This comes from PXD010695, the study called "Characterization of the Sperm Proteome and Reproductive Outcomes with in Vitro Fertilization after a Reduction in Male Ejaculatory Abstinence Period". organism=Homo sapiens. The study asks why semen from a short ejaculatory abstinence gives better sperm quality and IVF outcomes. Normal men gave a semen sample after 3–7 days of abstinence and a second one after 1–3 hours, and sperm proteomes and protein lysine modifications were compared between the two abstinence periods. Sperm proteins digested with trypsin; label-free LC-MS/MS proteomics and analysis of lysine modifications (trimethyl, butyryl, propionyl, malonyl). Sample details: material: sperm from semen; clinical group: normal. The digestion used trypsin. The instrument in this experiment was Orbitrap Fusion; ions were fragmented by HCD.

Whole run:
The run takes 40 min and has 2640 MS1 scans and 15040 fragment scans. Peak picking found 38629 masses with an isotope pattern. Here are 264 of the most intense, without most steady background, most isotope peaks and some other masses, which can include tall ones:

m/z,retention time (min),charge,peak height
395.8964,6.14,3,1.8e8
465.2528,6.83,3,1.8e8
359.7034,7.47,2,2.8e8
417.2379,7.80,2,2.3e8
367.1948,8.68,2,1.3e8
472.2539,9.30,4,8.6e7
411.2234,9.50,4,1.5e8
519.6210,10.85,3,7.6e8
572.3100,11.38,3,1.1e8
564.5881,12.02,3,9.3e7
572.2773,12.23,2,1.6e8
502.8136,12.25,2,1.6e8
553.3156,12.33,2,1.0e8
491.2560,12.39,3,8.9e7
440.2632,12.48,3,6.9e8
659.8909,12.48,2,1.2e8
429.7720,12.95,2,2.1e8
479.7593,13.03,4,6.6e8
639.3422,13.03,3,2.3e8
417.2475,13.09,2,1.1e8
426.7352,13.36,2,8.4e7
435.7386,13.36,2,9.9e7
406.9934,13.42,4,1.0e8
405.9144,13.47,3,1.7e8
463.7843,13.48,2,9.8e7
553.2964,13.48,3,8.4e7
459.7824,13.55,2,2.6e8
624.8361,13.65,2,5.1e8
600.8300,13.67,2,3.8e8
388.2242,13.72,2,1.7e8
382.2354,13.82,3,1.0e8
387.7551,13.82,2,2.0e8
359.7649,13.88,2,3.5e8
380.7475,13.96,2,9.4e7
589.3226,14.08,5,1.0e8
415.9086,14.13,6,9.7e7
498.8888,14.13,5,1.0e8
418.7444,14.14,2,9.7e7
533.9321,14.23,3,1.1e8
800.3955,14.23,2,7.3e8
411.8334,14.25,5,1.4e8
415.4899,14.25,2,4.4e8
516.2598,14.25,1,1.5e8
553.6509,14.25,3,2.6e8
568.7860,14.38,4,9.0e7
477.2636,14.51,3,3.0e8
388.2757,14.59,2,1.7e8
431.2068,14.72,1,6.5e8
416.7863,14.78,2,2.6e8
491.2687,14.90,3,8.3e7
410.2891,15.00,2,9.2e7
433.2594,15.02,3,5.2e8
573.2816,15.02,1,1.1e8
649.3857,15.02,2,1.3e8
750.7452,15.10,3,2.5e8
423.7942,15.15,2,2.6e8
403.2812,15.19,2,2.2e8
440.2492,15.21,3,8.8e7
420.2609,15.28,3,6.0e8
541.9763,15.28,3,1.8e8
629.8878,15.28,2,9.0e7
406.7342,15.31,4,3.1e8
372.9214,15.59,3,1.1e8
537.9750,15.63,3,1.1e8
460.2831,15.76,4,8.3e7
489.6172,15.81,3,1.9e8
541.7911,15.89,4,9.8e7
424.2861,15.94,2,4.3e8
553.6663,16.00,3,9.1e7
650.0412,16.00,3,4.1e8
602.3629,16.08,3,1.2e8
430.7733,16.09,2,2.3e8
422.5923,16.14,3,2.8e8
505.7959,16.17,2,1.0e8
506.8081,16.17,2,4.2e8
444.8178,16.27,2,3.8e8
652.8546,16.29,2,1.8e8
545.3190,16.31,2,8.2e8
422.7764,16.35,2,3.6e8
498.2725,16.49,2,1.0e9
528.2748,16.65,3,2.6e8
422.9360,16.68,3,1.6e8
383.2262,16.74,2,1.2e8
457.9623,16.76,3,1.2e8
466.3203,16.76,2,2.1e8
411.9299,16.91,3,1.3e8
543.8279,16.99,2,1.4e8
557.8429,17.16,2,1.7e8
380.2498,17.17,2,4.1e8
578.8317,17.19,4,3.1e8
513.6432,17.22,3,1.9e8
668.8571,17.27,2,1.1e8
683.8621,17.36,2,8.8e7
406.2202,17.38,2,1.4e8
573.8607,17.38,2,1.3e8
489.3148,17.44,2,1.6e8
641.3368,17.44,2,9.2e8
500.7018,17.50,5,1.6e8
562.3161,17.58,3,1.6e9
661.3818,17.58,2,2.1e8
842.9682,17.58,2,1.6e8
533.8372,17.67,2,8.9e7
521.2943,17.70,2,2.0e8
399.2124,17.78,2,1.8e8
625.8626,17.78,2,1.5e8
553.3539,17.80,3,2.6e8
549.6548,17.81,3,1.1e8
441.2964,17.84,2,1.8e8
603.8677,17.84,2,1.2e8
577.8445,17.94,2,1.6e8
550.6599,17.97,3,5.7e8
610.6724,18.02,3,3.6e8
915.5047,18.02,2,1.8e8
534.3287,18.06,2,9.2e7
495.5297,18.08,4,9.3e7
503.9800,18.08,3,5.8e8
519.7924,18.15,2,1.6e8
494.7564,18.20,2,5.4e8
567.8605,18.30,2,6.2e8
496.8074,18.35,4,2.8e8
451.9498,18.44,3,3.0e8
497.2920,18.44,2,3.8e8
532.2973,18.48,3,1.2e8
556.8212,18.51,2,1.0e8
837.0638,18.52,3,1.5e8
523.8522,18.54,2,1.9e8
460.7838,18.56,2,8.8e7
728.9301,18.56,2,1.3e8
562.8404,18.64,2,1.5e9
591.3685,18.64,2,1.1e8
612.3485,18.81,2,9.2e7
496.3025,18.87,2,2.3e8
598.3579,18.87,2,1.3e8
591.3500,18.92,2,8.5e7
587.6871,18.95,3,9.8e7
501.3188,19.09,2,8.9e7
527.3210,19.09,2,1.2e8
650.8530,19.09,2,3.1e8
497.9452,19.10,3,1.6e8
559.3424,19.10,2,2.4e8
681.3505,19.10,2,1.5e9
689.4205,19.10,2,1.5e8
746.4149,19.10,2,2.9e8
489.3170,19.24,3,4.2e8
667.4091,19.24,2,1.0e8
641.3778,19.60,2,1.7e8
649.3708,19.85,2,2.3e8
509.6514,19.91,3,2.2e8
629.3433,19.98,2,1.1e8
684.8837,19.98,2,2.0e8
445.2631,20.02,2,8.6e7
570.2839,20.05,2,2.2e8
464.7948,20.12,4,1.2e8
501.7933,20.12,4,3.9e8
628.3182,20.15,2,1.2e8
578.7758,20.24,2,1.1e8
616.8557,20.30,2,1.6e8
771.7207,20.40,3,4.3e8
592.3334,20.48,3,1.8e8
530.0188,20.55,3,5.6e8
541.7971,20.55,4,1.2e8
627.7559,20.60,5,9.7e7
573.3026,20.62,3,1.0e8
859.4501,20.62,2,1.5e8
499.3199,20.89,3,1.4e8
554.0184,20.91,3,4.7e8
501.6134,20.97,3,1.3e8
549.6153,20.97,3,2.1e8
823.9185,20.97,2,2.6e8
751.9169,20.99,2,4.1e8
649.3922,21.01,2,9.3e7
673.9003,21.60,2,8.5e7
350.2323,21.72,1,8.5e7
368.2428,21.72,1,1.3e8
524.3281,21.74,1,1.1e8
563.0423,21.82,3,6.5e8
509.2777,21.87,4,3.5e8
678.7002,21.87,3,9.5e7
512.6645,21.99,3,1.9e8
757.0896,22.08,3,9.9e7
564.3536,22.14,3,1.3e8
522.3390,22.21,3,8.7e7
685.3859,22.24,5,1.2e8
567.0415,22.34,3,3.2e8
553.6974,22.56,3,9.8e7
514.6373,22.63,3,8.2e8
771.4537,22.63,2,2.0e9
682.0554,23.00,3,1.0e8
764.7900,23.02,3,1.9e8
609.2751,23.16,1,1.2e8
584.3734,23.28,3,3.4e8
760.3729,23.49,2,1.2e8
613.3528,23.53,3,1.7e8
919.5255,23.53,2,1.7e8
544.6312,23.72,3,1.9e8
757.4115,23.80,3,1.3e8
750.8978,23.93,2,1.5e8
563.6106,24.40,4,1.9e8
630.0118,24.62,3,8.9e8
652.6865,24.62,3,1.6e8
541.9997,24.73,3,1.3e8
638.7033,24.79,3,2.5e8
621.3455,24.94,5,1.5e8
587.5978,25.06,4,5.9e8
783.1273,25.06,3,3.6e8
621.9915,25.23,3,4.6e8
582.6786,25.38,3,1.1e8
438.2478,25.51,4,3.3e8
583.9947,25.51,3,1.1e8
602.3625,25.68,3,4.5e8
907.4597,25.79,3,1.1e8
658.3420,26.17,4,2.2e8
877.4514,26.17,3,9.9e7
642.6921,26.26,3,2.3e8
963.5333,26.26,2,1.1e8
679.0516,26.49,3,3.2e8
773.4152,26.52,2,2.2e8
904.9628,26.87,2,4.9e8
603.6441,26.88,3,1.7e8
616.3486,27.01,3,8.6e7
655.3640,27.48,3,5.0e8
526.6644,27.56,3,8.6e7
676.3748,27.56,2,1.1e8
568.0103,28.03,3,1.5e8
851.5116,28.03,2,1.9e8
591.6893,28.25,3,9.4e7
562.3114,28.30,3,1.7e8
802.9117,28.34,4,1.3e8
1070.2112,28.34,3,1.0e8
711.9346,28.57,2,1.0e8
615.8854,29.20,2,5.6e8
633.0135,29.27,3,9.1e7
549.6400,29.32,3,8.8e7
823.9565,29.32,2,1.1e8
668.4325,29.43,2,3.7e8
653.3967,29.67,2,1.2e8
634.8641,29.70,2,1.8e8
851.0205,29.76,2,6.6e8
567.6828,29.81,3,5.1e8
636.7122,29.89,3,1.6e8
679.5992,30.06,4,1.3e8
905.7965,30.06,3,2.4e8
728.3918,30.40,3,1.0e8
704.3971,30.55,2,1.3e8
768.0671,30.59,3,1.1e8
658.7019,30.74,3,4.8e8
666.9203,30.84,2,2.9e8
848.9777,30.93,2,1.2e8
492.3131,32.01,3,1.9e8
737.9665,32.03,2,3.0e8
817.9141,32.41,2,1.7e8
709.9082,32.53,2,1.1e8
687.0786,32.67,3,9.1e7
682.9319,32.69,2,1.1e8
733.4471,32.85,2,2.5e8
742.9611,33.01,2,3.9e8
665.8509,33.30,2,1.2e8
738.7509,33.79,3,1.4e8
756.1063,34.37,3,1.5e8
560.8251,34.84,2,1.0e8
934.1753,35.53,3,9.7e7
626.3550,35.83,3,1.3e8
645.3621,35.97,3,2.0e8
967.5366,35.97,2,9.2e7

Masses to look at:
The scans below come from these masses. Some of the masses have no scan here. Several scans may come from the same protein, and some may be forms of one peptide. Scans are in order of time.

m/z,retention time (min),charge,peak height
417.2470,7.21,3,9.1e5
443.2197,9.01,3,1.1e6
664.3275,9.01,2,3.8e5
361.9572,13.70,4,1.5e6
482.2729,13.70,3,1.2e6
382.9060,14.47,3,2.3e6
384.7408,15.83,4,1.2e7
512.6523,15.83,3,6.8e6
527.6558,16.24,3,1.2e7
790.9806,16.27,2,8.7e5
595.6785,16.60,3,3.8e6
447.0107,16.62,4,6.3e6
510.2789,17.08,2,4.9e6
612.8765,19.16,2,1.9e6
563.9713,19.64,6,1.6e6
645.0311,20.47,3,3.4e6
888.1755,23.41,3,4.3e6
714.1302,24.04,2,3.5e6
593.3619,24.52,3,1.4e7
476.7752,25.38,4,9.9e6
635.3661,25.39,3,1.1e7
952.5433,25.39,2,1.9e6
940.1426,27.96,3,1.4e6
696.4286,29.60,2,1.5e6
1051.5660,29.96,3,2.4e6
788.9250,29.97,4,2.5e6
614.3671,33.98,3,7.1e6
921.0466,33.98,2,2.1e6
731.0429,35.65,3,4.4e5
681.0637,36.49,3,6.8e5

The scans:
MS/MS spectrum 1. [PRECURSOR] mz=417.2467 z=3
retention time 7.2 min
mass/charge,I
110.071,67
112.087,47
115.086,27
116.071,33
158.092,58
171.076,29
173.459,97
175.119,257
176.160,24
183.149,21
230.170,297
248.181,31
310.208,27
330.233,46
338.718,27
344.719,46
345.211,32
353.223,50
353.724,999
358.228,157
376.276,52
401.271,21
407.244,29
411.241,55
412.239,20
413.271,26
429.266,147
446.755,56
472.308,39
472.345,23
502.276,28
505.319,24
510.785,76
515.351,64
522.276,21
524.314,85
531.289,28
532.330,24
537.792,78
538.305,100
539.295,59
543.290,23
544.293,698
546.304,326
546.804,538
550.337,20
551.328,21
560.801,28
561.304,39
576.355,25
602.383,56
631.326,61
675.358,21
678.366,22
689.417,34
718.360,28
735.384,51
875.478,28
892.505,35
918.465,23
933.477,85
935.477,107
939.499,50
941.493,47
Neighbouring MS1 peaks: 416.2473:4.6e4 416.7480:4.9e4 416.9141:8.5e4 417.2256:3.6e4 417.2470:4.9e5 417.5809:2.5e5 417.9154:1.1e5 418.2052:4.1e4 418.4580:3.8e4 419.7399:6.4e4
Proposed peptides: {"(tmt)-QADSSK(tmt)R": 0.99}
Source protein: E3 ubiquitin-protein ligase UBR4 (UBR4, Q5T4S7)
Interpreted peaks:
112.087: R-NH3 immonium
158.092: y1-NH3
175.119: y1
230.170: cleaved tag
310.208: y3++
330.233: a1
344.719: y4-H2O++
345.211: y4-NH3++
353.724: y4++
358.228: b1
401.271: a2
411.241: y5++
412.239: b2-NH3
429.266: b2
446.755: y6++
515.351: y2-NH3
532.330: internal SSK(tmt)
544.293: b3
602.383: y3-NH3
631.326: b4
689.417: y4-NH3
718.360: b5
875.478: y6-NH3
892.505: y6

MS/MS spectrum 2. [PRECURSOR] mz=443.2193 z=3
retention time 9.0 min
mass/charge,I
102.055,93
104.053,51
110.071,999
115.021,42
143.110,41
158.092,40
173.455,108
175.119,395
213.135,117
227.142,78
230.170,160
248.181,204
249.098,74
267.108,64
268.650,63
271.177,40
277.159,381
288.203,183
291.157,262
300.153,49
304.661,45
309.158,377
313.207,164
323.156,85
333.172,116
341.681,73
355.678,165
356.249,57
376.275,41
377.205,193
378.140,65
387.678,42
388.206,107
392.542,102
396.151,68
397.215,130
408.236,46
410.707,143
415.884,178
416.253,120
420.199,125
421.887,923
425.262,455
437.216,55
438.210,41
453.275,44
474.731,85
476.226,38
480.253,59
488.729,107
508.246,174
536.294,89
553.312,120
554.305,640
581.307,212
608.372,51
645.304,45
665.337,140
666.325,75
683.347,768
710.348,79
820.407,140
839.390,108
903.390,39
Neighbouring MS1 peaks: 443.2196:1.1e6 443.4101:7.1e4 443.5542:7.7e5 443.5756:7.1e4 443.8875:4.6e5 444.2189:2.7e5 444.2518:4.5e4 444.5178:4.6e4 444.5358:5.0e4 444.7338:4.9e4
Proposed peptides: {"(tmt)-M(ox)MHEEHLR": 0.99}
Source protein: Dynein regulatory complex subunit 7 (DRC7, Q8IY82)
Interpreted peaks:
102.055: E immonium
104.053: M immonium
110.071: H immonium
158.092: y1-NH3
175.119: y1
213.135: y3++
230.170: cleaved tag
249.098: internal HE-H2O
267.108: internal HE
268.650: y4-H2O++
271.177: y2-NH3
288.203: y2
323.156: b3++
333.172: y5-H2O++
377.205: b1
378.140: internal HEE-H2O
387.678: b4++
396.151: internal HEE
408.236: y3-NH3
410.707: y6++
421.887: p-CH4SO+++
425.262: y3
437.216: p-H2O+++
476.226: y7++
480.253: a2
508.246: b2
536.294: y4-H2O
554.305: y4
581.307: b3-CH4SO
645.304: b3
665.337: y5-H2O
666.325: y5-NH3
683.347: y5
710.348: b4-CH4SO
820.407: y6
839.390: b5-CH4SO
903.390: b5

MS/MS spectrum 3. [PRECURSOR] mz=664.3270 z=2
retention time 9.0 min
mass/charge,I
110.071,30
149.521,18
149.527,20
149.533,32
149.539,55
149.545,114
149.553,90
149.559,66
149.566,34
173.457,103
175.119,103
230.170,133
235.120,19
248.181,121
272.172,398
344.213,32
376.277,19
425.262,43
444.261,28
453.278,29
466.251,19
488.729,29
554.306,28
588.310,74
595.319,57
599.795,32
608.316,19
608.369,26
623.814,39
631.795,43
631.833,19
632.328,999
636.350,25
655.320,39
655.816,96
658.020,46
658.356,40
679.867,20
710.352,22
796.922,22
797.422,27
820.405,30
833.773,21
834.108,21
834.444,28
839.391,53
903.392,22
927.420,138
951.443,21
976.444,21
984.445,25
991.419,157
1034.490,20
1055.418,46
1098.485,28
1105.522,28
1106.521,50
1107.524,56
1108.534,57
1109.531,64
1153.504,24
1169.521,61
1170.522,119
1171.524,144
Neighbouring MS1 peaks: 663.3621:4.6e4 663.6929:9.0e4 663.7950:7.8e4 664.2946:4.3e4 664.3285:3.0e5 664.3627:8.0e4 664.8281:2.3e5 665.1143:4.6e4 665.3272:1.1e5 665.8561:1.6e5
The same neutral mass as scan 2, at another charge and at about the same time. Shared peaks include that scan's b5, y1, y3, y4 and y6.
Proposed peptides: {"(tmt)-M(ox)MHEEHLR": 0.85, "anything else": 0.15}
Source protein: Dynein regulatory complex subunit 7 (DRC7, Q8IY82)
Interpreted peaks:
110.071: H immonium
175.119: y1
230.170: cleaved tag
425.262: y3
554.306: y4
632.328: p-CH4SO++
655.320: p-H2O++
655.816: p-NH3++
710.352: b4-CH4SO
820.405: y6
839.391: b5-CH4SO
903.392: b5
951.443: y7

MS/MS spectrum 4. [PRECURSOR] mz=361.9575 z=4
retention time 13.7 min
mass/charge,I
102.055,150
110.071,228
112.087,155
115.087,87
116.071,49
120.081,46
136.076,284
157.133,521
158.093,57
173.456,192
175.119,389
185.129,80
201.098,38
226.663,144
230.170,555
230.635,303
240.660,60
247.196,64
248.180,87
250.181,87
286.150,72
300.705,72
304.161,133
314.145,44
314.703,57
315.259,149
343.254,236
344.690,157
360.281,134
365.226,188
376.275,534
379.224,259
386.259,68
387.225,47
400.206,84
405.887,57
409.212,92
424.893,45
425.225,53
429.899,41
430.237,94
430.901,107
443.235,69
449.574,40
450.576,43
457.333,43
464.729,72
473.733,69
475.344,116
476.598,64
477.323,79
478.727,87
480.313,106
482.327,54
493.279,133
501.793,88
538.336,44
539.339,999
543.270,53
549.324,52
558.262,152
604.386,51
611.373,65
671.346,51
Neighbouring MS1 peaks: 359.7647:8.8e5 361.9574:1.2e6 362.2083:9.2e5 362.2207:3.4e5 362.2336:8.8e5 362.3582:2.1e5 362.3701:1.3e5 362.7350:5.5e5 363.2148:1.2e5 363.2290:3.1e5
Proposed peptides: {"(tmt)-IREELDRER": 0.99}
Source protein: Dynein regulatory complex subunit 4 (GAS8, O95995)
Interpreted peaks:
102.055: E immonium
112.087: R-NH3 immonium
158.093: y1-NH3
175.119: y1
230.170: cleaved tag
230.635: y3++
250.181: b2++
286.150: y2-H2O
304.161: y2
314.703: b3++
315.259: a1
343.254: b1
344.690: y5++
379.224: b4++
400.206: y6-H2O++
409.212: y6++
443.235: y3-NH3
464.729: y7-H2O++
473.733: y7++
482.327: b2-NH3
493.279: b6++
543.270: y8-NH3++
558.262: y4-NH3
611.373: b3-NH3
671.346: y5-NH3

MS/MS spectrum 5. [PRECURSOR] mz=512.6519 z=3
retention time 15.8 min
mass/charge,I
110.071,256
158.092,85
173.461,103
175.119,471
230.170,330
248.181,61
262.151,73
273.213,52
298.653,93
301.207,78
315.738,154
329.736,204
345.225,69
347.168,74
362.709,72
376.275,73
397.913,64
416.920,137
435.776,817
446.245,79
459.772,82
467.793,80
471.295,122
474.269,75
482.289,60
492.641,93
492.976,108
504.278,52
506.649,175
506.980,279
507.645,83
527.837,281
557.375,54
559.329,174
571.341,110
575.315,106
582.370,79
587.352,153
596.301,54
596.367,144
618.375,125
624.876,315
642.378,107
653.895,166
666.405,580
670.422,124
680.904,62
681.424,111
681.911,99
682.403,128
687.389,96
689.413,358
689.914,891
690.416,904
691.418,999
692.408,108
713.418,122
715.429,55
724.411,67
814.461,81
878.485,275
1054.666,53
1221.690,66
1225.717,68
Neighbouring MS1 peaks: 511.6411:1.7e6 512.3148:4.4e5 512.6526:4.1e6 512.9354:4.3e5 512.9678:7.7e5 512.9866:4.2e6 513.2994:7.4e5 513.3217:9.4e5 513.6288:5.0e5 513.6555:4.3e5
Proposed peptides: {"(tmt)-AK(tmt)PDALHGLR": 0.99}
Source protein: Dynein regulatory complex subunit 7 (DRC7, Q8IY82)
Interpreted peaks:
110.071: H immonium
158.092: y1-NH3
175.119: y1
230.170: cleaved tag
273.213: a1
301.207: b1
329.736: b2++
345.225: y3
435.776: b4++
471.295: b5++
482.289: y4
506.649: p-H2O+++
506.980: p-NH3+++
527.837: b6++
596.367: b7++
618.375: y9++
624.876: b8++
666.405: y6
681.424: b9++
878.485: y8
1054.666: b6

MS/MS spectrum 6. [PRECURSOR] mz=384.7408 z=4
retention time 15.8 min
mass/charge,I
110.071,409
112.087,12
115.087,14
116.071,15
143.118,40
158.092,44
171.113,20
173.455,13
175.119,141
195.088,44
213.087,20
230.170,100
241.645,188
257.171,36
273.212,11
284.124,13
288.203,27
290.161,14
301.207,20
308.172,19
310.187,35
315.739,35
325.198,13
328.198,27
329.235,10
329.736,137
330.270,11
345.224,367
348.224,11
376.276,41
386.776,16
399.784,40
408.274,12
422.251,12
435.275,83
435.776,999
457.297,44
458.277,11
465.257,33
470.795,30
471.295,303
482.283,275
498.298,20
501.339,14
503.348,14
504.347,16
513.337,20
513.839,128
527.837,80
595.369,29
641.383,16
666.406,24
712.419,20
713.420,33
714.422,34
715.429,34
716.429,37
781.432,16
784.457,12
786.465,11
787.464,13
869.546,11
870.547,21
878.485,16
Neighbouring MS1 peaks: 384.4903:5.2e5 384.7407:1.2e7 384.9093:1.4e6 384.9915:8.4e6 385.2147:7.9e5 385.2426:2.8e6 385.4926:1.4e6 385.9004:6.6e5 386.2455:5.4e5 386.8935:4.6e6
The same neutral mass as scan 5, at another charge and at about the same time. Recurring here: that scan's b4++, b5++, b6++, y1, y3, y4, y6 and y8.
Proposed peptides: {"(tmt)-AK(tmt)PDALHGLR": 0.99}
Source protein: Dynein regulatory complex subunit 7 (DRC7, Q8IY82)
Interpreted peaks:
110.071: H immonium
112.087: R-NH3 immonium
143.118: internal GL-CO
158.092: y1-NH3
171.113: internal GL
175.119: y1
195.088: internal HG
213.087: internal PD
230.170: cleaved tag
241.645: y4++
273.212: a1
284.124: internal PDA
288.203: y2
301.207: b1
308.172: internal LHG
328.198: y3-NH3
329.736: b2++
345.224: y3
435.776: b4++
465.257: y4-NH3
471.295: b5++
482.283: y4
527.837: b6++
595.369: y5
641.383: internal K(tmt)PDA
666.406: y6
781.432: y7
870.547: b4
878.485: y8

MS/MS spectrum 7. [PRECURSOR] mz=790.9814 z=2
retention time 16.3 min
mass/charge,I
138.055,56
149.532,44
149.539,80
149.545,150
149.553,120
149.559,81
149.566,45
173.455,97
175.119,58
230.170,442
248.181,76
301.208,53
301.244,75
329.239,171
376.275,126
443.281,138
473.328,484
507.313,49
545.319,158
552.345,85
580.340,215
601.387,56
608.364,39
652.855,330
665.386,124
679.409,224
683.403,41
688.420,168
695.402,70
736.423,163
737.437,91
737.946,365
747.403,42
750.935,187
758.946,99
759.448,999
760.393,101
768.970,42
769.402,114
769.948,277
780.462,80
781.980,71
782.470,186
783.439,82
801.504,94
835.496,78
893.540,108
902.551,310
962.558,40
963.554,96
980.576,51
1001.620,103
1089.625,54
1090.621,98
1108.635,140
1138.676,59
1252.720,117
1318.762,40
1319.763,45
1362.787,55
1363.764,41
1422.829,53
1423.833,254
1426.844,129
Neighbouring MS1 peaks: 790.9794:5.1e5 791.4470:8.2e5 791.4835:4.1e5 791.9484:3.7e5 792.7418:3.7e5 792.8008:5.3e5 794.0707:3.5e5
Proposed peptides: {"(tmt)-VNHVTLSQPK(tmt)": 0.99}
Source protein: Beta-2-microglobulin (B2M, P61769)
Interpreted peaks:
230.170: cleaved tag
301.244: a1
329.239: b1
376.275: y1
443.281: b2
473.328: y2
552.345: a3
580.340: b3
601.387: y3
679.409: b4
688.420: y4
780.462: b5
781.980: p-H2O++
782.470: p-NH3++
801.504: y5
893.540: b6
902.551: y6
962.558: b7-H2O
963.554: b7-NH3
980.576: b7
1001.620: y7
1090.621: b8-H2O
1108.635: b8
1138.676: y8
1252.720: y9

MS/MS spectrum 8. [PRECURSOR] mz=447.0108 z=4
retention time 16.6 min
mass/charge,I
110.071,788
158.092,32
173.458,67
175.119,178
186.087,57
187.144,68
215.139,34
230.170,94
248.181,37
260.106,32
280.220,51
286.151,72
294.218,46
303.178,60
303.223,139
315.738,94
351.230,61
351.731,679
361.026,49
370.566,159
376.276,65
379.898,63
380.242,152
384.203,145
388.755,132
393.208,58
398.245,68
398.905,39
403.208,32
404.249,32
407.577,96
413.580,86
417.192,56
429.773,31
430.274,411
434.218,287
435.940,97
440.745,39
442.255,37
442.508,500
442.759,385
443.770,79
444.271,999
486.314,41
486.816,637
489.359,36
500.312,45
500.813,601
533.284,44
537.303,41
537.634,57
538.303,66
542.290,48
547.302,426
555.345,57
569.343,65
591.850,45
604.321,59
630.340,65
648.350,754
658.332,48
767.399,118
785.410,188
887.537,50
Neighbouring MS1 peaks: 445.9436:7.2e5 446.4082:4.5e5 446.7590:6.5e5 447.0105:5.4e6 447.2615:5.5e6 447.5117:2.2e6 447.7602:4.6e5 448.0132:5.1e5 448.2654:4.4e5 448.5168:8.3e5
Proposed peptides: {"(tmt)-K(tmt)N(deam)GQIHTLMQR": 0.99}
Source protein: Dynein regulatory complex subunit 4 (GAS8, O95995)
Interpreted peaks:
110.071: H immonium
158.092: y1-NH3
175.119: y1
186.087: internal GQ
187.144: internal TL-CO
215.139: internal TL
230.170: cleaved tag
260.106: internal MQ
286.151: y2-NH3
294.218: b1++
303.178: y2
351.731: b2++
379.898: b6+++
380.242: b3++
384.203: y6-H2O++
393.208: y6++
413.580: b7+++
417.192: y3-NH3
434.218: y3
440.745: y7-H2O++
442.508: p-H2O++++
442.759: p-NH3++++
444.271: b4++
500.813: b5++
533.284: y9-H2O++
542.290: y9++
547.302: y4
569.343: b6++
630.340: y5-H2O
648.350: y5
767.399: y6-H2O
785.410: y6
887.537: b4

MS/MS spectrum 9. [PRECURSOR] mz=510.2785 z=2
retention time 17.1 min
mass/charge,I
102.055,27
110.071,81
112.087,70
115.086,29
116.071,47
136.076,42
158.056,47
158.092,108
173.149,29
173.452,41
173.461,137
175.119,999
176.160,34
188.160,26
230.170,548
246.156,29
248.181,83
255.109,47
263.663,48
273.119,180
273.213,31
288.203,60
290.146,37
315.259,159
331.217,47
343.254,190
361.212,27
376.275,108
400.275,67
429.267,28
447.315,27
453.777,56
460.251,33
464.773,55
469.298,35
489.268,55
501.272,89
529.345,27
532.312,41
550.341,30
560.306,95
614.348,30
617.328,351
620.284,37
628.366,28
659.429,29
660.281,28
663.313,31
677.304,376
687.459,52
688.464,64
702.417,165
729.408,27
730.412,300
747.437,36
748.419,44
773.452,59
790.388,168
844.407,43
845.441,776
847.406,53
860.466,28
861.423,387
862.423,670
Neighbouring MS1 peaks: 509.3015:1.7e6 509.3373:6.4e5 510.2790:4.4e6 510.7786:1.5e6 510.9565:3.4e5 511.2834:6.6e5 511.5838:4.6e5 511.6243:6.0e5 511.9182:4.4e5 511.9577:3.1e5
Proposed peptides: {"(tmt)-IGC(cam)GLDR": 0.99}
Source protein: ADP-ribose glycohydrolase OARD1 (OARD1, Q9Y530)
Interpreted peaks:
112.087: R-NH3 immonium
158.092: y1-NH3
175.119: y1
230.170: cleaved tag
273.119: y2-NH3
290.146: y2
315.259: a1
343.254: b1
400.275: b2
460.251: y4
501.272: p-H2O++
532.312: a3
560.306: b3
617.328: b4
620.284: y5
660.281: y6-NH3
677.304: y6
702.417: a5
730.412: b5
845.441: b6

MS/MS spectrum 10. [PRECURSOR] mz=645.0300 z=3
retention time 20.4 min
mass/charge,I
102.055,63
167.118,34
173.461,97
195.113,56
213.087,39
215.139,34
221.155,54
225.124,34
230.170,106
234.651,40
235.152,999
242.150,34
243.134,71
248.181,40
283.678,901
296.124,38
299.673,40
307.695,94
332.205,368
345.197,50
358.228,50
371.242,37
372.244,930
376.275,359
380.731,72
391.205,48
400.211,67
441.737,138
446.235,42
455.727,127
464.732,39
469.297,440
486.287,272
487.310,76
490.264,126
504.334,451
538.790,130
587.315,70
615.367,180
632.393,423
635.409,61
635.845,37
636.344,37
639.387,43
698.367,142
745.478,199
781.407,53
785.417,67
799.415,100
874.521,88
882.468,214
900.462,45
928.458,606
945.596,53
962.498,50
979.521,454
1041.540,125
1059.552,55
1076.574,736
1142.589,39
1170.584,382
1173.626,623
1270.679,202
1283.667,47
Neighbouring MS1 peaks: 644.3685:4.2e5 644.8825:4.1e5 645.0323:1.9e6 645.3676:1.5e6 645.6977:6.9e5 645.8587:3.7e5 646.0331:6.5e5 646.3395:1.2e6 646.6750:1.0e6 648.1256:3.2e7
Proposed peptides: {"(tmt)-AAPPPPPPPPPLESSPR": 0.99}
Source protein: E3 ubiquitin-protein ligase UBR4 (UBR4, Q5T4S7)
Interpreted peaks:
102.055: E immonium
230.170: cleaved tag
372.244: b2
441.737: y8++
446.235: y4
469.297: b3
490.264: y9++
538.790: y10++
587.315: y11++
635.845: y12++
636.344: y12++ 13C
785.417: y7
882.468: y8
962.498: y9-NH3
979.521: y9
1059.552: y10-NH3
1076.574: y10
1173.626: y11
1270.679: y12

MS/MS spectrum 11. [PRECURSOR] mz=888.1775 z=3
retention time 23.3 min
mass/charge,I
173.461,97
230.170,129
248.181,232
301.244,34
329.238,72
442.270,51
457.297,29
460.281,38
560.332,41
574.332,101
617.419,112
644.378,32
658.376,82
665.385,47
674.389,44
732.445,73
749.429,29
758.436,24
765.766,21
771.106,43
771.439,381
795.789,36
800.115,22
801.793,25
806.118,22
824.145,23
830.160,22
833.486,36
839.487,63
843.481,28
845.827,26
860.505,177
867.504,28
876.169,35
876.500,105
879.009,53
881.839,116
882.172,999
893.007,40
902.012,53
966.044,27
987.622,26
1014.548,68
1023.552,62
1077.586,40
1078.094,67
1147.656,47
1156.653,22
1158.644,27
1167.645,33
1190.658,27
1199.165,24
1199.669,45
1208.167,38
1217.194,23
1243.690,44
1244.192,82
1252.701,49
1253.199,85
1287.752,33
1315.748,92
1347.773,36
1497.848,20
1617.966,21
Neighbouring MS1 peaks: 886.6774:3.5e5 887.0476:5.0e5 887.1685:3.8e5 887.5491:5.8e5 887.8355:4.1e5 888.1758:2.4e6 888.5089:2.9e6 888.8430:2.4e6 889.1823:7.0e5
Proposed peptides: unidentified

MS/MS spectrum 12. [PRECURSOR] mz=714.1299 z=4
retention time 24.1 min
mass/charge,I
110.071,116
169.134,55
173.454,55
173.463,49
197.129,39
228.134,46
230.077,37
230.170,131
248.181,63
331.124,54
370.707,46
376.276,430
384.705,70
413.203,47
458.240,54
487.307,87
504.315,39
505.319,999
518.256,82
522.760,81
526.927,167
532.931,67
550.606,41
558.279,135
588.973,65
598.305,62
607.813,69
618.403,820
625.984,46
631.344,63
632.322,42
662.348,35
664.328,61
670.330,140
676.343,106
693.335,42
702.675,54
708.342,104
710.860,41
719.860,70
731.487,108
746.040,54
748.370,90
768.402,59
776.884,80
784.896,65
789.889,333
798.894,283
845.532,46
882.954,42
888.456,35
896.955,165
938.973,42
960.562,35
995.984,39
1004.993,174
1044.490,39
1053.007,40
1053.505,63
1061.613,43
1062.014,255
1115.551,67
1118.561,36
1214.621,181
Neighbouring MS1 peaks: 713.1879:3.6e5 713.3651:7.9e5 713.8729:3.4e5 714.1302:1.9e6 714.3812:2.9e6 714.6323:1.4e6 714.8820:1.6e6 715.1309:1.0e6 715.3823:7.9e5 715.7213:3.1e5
Proposed peptides: no confident match

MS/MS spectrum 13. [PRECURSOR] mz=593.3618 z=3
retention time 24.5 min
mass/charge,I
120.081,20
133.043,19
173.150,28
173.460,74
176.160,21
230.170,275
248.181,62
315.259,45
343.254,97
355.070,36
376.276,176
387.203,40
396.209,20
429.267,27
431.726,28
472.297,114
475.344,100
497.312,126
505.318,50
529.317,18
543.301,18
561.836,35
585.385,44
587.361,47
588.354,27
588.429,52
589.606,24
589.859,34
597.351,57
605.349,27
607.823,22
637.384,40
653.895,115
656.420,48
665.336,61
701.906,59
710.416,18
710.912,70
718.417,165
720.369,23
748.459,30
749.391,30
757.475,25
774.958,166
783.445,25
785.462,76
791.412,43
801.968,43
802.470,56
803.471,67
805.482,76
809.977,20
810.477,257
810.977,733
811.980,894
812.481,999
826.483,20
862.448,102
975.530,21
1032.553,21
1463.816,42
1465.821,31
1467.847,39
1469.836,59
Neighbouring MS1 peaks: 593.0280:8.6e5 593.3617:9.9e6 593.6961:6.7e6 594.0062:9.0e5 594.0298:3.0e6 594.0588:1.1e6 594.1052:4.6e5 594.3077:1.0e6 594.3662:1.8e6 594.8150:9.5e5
Proposed peptides: {"(tmt)-LELAEMK(tmt)EK(tmt)": 0.99}
Source protein: c-Myc-binding protein (MYCBP, Q99417)
Interpreted peaks:
230.170: cleaved tag
315.259: a1
343.254: b1
376.276: y1
472.297: b2
497.312: y4++
505.318: y2
561.836: y5++
585.385: b3
587.361: p-H2O+++
588.354: y6-H2O++
597.351: y6++
637.384: b7++
653.895: y7++
656.420: b4
701.906: b8++
718.417: y8++
785.462: b5
Looks chimeric with: (tmt)-STSGGTAALGC(cam)LVK(tmt), 3+, precursor 594.01. Ions: y2 475.344, y3 588.429, b6 720.369, y4 748.459, b7 791.412, y5 805.482, b8 862.448, b9 975.530, b10 1032.553, y13 1463.816

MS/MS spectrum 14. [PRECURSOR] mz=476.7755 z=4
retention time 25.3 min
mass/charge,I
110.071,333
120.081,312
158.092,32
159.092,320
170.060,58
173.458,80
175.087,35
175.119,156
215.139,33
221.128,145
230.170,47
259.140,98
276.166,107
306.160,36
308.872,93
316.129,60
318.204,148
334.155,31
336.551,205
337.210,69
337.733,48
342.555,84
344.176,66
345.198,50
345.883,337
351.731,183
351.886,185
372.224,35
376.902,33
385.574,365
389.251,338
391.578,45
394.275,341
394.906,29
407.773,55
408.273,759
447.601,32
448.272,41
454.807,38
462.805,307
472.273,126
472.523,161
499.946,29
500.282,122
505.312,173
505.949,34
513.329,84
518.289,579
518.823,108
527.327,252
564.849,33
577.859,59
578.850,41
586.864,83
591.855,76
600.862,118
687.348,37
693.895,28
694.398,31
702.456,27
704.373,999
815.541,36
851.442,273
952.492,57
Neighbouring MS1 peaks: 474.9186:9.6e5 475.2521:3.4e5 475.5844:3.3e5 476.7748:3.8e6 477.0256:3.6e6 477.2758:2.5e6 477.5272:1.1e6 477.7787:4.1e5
Proposed peptides: {"(tmt)-DK(tmt)IHTFWEITR": 0.99}
Source protein: Dynein regulatory complex subunit 4 (GAS8, O95995)
Interpreted peaks:
110.071: H immonium
120.081: F immonium
158.092: y1-NH3
159.092: W immonium
175.119: y1
215.139: internal IT
230.170: cleaved tag
259.140: y2-NH3
276.166: y2
306.160: internal FW-CO
316.129: internal WE
318.204: b4+++
334.155: internal FW
344.176: y5-NH3++
345.198: b1
351.731: b2++
351.886: b5+++
372.224: y3-NH3
389.251: y3
408.273: b3++
472.273: p-H2O++++
472.523: p-NH3++++
500.282: y4-H2O
505.949: b8+++
518.289: y4
527.327: b5++
591.855: b6-H2O++
600.862: b6++
687.348: y5-NH3
693.895: b7++
694.398: b7++ 13C
702.456: b2
704.373: y5
815.541: b3
851.442: y6
952.492: y7

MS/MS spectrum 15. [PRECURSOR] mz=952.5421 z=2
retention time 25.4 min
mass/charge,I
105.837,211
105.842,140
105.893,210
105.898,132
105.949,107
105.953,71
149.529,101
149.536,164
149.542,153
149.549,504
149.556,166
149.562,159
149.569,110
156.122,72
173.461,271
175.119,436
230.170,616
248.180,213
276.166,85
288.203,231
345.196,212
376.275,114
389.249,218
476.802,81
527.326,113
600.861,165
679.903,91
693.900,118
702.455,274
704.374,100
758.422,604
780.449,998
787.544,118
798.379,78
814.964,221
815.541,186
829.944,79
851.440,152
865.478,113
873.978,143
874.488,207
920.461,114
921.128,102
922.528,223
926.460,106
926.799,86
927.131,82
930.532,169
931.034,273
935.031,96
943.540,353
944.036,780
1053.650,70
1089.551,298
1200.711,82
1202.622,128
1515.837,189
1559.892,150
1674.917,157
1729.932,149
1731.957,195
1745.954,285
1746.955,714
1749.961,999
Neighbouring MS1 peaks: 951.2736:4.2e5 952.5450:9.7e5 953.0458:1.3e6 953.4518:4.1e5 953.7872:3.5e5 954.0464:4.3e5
Same neutral mass as scan 14, in a different charge state and at about the same time. Shared peaks include that scan's b5++, b6++, b7++, y1, y2, y3, y5 and y6.
Proposed peptides: {"(tmt)-DK(tmt)IHTFWEITR": 0.99}
Source protein: Dynein regulatory complex subunit 4 (GAS8, O95995)
Interpreted peaks:
175.119: y1
230.170: cleaved tag
276.166: y2
345.196: b1
389.249: y3
527.326: b5++
600.861: b6++
693.900: b7++
702.455: b2
704.374: y5
758.422: b8++
780.449: y10++
787.544: a3
814.964: b9++
815.541: b3
851.440: y6
943.540: p-H2O++
944.036: p-NH3++
1053.650: b5
1089.551: y8
1200.711: b6
1202.622: y9
1515.837: b8
1559.892: y10

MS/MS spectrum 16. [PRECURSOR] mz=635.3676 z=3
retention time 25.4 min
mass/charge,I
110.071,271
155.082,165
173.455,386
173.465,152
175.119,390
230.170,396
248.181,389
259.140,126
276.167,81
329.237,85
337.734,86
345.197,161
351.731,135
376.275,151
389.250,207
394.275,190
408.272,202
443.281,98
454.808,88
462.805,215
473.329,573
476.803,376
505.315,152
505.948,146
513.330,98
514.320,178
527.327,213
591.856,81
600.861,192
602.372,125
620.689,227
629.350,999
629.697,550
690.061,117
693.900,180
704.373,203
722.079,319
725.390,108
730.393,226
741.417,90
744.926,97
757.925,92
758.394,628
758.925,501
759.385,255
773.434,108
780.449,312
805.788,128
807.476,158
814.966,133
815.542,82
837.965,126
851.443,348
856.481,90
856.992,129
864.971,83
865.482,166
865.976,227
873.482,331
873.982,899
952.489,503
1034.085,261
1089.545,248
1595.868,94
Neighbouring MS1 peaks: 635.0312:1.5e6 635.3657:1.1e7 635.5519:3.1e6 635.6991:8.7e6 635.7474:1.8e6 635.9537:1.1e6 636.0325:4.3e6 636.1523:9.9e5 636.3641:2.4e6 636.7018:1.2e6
The same neutral mass as scan 14, at another charge and at about the same time. The peaks in common include that scan's b6++, b7++, y1, y2, y3, y5, y6 and y7.
Proposed peptides: {"(tmt)-DK(tmt)IHTFWEITR": 0.99}
Source protein: Dynein regulatory complex subunit 4 (GAS8, O95995)
Interpreted peaks:
110.071: H immonium
175.119: y1
230.170: cleaved tag
259.140: y2-NH3
276.167: y2
345.197: b1
351.731: b2++
389.250: y3
408.272: b3++
476.803: b4++
527.327: b5++
591.856: b6-H2O++
600.861: b6++
693.900: b7++
704.373: y5
780.449: y10++
814.966: b9++
815.542: b3
851.443: y6
856.481: b10-H2O++
865.482: b10++
865.976: b10++ 13C
952.489: y7
1089.545: y8

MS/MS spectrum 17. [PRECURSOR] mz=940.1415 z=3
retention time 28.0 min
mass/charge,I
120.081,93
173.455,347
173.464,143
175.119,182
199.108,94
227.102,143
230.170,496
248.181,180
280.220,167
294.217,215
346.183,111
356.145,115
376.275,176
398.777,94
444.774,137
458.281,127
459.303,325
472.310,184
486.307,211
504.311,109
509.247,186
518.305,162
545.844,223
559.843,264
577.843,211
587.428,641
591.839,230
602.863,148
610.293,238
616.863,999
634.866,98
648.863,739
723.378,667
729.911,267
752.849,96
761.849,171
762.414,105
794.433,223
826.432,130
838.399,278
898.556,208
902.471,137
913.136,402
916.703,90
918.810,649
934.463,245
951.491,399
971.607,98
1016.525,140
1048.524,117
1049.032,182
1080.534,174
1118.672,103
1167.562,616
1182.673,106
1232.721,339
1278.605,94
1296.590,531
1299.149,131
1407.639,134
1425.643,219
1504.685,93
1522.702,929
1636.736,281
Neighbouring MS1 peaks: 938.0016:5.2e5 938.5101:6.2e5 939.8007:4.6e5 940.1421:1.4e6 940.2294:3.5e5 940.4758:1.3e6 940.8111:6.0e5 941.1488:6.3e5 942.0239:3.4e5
Proposed peptides: {"(tmt)-K(tmt)PGM(ox)FFNPEESELDLTYGNR": 0.99}
Source protein: Glucose-6-phosphate 1-dehydrogenase (G6PD, P11413)
Interpreted peaks:
120.081: F immonium
175.119: y1
199.108: internal PE-CO
227.102: internal PE
230.170: cleaved tag
294.217: b1++
346.183: y3
356.145: internal PEE
444.774: b4++
509.247: y4
518.305: b5++
587.428: b1
591.839: b6++
610.293: y5
648.863: b7++
723.378: y6
752.849: y13-H2O++
761.849: y13++
826.432: b10++
838.399: y7
918.810: p-CH4SO+++
934.463: b12++
951.491: y8
971.607: b5-CH4SO
1048.524: b14++
1049.032: b14++ 13C
1080.534: y9
1118.672: b6-CH4SO
1167.562: y10
1182.673: b6
1232.721: b7-CH4SO
1278.605: y11-H2O
1296.590: y11
1407.639: y12-H2O
1425.643: y12
1504.685: y13-H2O
1522.702: y13
1636.736: y14

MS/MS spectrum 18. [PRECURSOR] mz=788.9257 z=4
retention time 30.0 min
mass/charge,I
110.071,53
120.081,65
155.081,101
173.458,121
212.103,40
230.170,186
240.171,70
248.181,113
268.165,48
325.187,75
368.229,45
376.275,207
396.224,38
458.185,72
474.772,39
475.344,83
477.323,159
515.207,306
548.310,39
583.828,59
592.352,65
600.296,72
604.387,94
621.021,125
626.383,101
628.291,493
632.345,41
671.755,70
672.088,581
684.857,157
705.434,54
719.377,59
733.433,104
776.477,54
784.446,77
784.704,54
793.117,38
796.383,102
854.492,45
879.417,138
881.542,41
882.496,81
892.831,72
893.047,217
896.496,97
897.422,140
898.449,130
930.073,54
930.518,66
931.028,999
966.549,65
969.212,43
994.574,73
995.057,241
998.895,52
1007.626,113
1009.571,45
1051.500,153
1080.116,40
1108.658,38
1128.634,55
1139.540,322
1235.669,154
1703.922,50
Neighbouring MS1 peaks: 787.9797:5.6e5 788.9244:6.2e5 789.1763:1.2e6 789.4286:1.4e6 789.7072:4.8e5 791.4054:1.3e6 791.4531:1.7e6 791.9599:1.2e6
Proposed peptides: {"(ac)-MFHGIPATPGIGAPGNK(tmt)PELYEEVK(tmt)": 0.99}
Source protein: Vacuolar protein sorting-associated protein 28 homolog (VPS28, Q9UK41)
Interpreted peaks:
110.071: H immonium
120.081: F immonium
155.081: internal PG
230.170: cleaved tag
268.165: internal GIP
325.187: internal PGIG
376.275: y1
396.224: internal PGIGA
458.185: b3
475.344: y2
515.207: b4
600.296: a5
604.387: y3
621.021: y12+++
626.383: internal PGNK(tmt)
628.291: b5
733.433: y4
796.383: b7
879.417: b8-H2O
882.496: y11++
896.496: y5
897.422: b8
931.028: y12++
966.549: y13++
995.057: y14++
1009.571: y6
1051.500: b10
1080.116: y16++
1128.634: y17++
1235.669: y8

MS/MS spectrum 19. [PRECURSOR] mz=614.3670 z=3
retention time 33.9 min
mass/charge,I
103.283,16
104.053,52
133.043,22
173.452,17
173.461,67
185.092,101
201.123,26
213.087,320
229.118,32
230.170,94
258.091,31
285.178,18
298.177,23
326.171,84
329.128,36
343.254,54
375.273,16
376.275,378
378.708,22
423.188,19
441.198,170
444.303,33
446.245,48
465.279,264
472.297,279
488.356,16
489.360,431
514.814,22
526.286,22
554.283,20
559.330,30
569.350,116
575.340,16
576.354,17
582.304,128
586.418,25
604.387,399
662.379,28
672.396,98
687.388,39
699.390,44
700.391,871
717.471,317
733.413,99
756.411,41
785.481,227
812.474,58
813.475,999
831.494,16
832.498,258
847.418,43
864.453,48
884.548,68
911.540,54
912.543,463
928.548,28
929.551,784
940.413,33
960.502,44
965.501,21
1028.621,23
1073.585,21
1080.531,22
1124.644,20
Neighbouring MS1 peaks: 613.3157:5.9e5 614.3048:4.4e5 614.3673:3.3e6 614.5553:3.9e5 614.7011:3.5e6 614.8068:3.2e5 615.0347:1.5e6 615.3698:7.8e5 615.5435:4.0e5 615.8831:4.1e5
Proposed peptides: {"(tmt)-LEPMIVPDLDLK(tmt)": 0.99}
Source protein: SEC23-interacting protein (SEC23IP, Q9Y6Y8)
Interpreted peaks:
104.053: M immonium
185.092: internal PD-CO
201.123: internal DL-CO
213.087: internal PD
229.118: internal DL
230.170: cleaved tag
326.171: internal PDL
343.254: b1
376.275: y1
441.198: internal PDLD
444.303: a2
465.279: y6++
472.297: b2
489.360: y2
514.814: y7++
554.283: internal PDLDL
569.350: b3
604.387: y3
672.396: a4
700.391: b4
717.471: y4
785.481: a5
813.475: b5
832.498: y5
884.548: a6
911.540: y6-H2O
912.543: b6
929.551: y6
1028.621: y7

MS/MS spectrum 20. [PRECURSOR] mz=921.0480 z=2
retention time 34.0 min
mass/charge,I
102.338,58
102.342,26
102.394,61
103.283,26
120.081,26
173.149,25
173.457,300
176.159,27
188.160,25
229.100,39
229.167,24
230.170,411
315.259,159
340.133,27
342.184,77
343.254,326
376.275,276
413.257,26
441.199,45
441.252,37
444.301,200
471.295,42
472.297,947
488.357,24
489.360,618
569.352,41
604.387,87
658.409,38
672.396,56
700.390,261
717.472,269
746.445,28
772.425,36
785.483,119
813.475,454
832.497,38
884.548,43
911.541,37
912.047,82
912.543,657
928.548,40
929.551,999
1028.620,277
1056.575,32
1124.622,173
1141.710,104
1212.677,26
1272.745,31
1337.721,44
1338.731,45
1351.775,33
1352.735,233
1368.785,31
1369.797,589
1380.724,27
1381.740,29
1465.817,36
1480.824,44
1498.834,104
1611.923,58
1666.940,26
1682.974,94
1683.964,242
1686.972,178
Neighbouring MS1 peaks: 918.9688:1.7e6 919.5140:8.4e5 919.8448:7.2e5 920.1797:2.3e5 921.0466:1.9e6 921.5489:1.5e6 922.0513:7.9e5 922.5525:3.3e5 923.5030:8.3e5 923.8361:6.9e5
Same neutral mass as scan 19, at another charge and at about the same time. The peaks in common include scan 19's b6, y1, y2, y3, y4, y5, y6 and y7.
Proposed peptides: {"(tmt)-LEPMIVPDLDLK(tmt)": 0.99}
Source protein: SEC23-interacting protein (SEC23IP, Q9Y6Y8)
Interpreted peaks:
229.100: internal PM
230.170: cleaved tag
315.259: a1
342.184: internal PMI
343.254: b1
376.275: y1
441.199: internal PDLD
441.252: internal PMIV
444.301: a2
472.297: b2
489.360: y2
569.352: b3
604.387: y3
672.396: a4
700.390: b4
717.472: y4
785.483: a5
813.475: b5
832.497: y5
884.548: a6
911.541: y6-H2O
912.047: p-H2O++
912.543: b6
929.551: y6
1028.620: y7
1124.622: b8
1141.710: y8
1272.745: y9
1351.775: y10-H2O
1352.735: b10
1369.797: y10
1465.817: b11
1480.824: y11-H2O
1498.834: y11

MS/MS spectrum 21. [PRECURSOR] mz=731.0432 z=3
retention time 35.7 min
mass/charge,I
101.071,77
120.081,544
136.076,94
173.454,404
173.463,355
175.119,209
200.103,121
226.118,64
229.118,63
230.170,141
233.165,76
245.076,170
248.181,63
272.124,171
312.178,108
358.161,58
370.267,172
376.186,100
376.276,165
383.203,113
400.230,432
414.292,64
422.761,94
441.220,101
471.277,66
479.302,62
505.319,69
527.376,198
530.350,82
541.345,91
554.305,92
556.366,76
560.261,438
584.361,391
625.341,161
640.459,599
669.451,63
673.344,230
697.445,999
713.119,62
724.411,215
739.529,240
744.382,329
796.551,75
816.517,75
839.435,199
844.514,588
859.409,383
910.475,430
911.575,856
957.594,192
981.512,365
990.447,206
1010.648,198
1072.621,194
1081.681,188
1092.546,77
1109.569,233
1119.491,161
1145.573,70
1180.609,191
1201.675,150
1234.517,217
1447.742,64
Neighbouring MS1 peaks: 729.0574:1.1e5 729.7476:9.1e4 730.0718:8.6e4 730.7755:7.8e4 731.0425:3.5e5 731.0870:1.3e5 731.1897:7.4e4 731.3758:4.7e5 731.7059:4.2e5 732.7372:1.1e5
Proposed peptides: {"(tmt)-GPSLLFLDEMDALC(cam)PQR": 0.99}
Source protein: ATPase family gene 2 protein homolog B (AFG2B, Q9BVQ7)
Interpreted peaks:
101.071: Q immonium
120.081: F immonium
175.119: y1
226.118: internal PQ
229.118: internal LD
230.170: cleaved tag
245.076: internal DE
272.124: y4-NH3++
358.161: internal LDE
376.186: internal FLD
383.203: y3-NH3
400.230: y3
471.277: b3
556.366: a4
560.261: y4
584.361: b4
669.451: a5
673.344: y5
697.445: b5
744.382: y6
816.517: a6
844.514: b6
859.409: y7
957.594: b7
990.447: y8
1072.621: b8
1119.491: y9
1201.675: b9
1234.517: y10
1447.742: b11
Looks chimeric with: (tmt)-ALLLVGDVAQAADVAIEHR, 3+, precursor 730.75. Ions: y2 312.178, b2 414.292, y3 441.220, b3 527.376, y4 554.305, y5 625.341, b4 640.459, y6 724.411, b5 739.529, b6 796.551, y7 839.435, y8 910.475, b7 911.575, y9 981.512, b8 1010.648, b9 1081.681, y10 1109.569, y11 1180.609

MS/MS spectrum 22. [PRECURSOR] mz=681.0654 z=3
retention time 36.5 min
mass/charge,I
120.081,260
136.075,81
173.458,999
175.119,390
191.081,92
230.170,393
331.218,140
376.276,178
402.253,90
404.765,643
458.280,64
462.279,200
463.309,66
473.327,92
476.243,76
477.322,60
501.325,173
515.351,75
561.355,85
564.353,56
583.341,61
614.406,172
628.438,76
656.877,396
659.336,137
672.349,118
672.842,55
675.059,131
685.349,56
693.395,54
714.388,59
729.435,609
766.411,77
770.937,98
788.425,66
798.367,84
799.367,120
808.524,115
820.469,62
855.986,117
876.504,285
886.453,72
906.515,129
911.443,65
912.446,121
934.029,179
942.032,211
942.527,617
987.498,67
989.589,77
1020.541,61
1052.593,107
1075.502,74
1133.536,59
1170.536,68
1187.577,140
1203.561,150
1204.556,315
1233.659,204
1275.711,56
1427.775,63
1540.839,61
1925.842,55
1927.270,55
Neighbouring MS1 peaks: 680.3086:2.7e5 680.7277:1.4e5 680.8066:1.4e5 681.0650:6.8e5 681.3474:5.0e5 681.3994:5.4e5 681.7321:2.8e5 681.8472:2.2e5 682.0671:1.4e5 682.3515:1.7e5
Proposed peptides: {"(tmt)-TAVLDFIEDYLK(tmt)R": 0.99}
Source protein: Syntaxin-18 (STX18, Q9P2W9)
Interpreted peaks:
120.081: F immonium
136.075: Y immonium
175.119: y1
230.170: cleaved tag
331.218: b1
402.253: b2
404.765: y4++
462.279: y5++
473.327: a3
501.325: b3
515.351: y2-NH3
583.341: y7++
614.406: b4
628.438: y3-NH3
656.877: y8++
675.059: p-H2O+++
714.388: y9++
729.435: b5
770.937: y10++
808.524: y4
820.469: y11++
855.986: y12++
876.504: b6
906.515: y5-NH3
934.029: b12++
989.589: b7
1052.593: y6
1233.659: b9
1427.775: y9
1540.839: y10
Looks chimeric with: (tmt)-GYSFTTTAER, 2+, precursor 681.35. Ions: y4 476.243, b6 886.453, y8 912.446, b7 987.498, y9 1075.502, b9 1187.577

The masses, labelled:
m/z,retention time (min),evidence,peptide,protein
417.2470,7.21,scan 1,(tmt)-QADSSK(tmt)R,UBR4
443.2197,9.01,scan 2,(tmt)-M(ox)MHEEHLR,DRC7
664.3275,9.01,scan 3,(tmt)-M(ox)MHEEHLR,DRC7
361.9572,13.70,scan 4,(tmt)-IREELDRER,GAS8
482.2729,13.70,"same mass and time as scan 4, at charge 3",(tmt)-IREELDRER,GAS8
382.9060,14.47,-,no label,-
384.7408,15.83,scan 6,(tmt)-AK(tmt)PDALHGLR,DRC7
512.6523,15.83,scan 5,(tmt)-AK(tmt)PDALHGLR,DRC7
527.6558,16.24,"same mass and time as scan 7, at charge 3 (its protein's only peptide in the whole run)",(tmt)-VNHVTLSQPK(tmt),B2M (rests on one peptide)
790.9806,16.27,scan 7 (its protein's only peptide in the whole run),(tmt)-VNHVTLSQPK(tmt),B2M (rests on one peptide)
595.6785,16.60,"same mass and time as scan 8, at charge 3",(tmt)-K(tmt)N(deam)GQIHTLMQR,GAS8
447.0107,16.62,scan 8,(tmt)-K(tmt)N(deam)GQIHTLMQR,GAS8
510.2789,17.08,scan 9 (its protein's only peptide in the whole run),(tmt)-IGC(cam)GLDR,OARD1 (rests on one peptide)
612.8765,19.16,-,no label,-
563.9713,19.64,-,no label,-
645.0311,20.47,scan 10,(tmt)-AAPPPPPPPPPLESSPR,UBR4
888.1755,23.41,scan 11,no label,-
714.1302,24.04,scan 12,no label,-
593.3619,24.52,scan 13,(tmt)-LELAEMK(tmt)EK(tmt),MYCBP
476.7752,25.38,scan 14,(tmt)-DK(tmt)IHTFWEITR,GAS8
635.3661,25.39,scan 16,(tmt)-DK(tmt)IHTFWEITR,GAS8
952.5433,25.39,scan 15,(tmt)-DK(tmt)IHTFWEITR,GAS8
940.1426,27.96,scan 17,(tmt)-K(tmt)PGM(ox)FFNPEESELDLTYGNR,G6PD
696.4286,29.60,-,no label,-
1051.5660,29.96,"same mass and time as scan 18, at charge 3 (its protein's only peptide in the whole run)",(ac)-MFHGIPATPGIGAPGNK(tmt)PELYEEVK(tmt),VPS28 (rests on one peptide)
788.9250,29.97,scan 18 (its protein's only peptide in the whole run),(ac)-MFHGIPATPGIGAPGNK(tmt)PELYEEVK(tmt),VPS28 (rests on one peptide)
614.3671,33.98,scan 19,(tmt)-LEPMIVPDLDLK(tmt),SEC23IP
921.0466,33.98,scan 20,(tmt)-LEPMIVPDLDLK(tmt),SEC23IP
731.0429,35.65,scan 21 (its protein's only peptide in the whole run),(tmt)-GPSLLFLDEMDALC(cam)PQR,AFG2B (rests on one peptide)
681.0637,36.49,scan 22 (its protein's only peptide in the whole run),(tmt)-TAVLDFIEDYLK(tmt)R,STX18 (rests on one peptide)

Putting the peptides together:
- Scans 1 and 10: 2 peptides of E3 ubiquitin-protein ligase UBR4 (UBR4, Q5T4S7). These scans cover residues 606-622 and 1932-1938 of its 5183 residues.
- Scans 2, 3, 5 and 6: 2 peptides of Dynein regulatory complex subunit 7 (DRC7, Q8IY82). These scans cover residues 291-300 and 735-742 of its 874 residues.
- Scans 4, 8, 14, 15 and 16: 3 peptides of Dynein regulatory complex subunit 4 (GAS8, O95995). These scans cover residues 38-46, 57-67 and 215-225 of its 478 residues.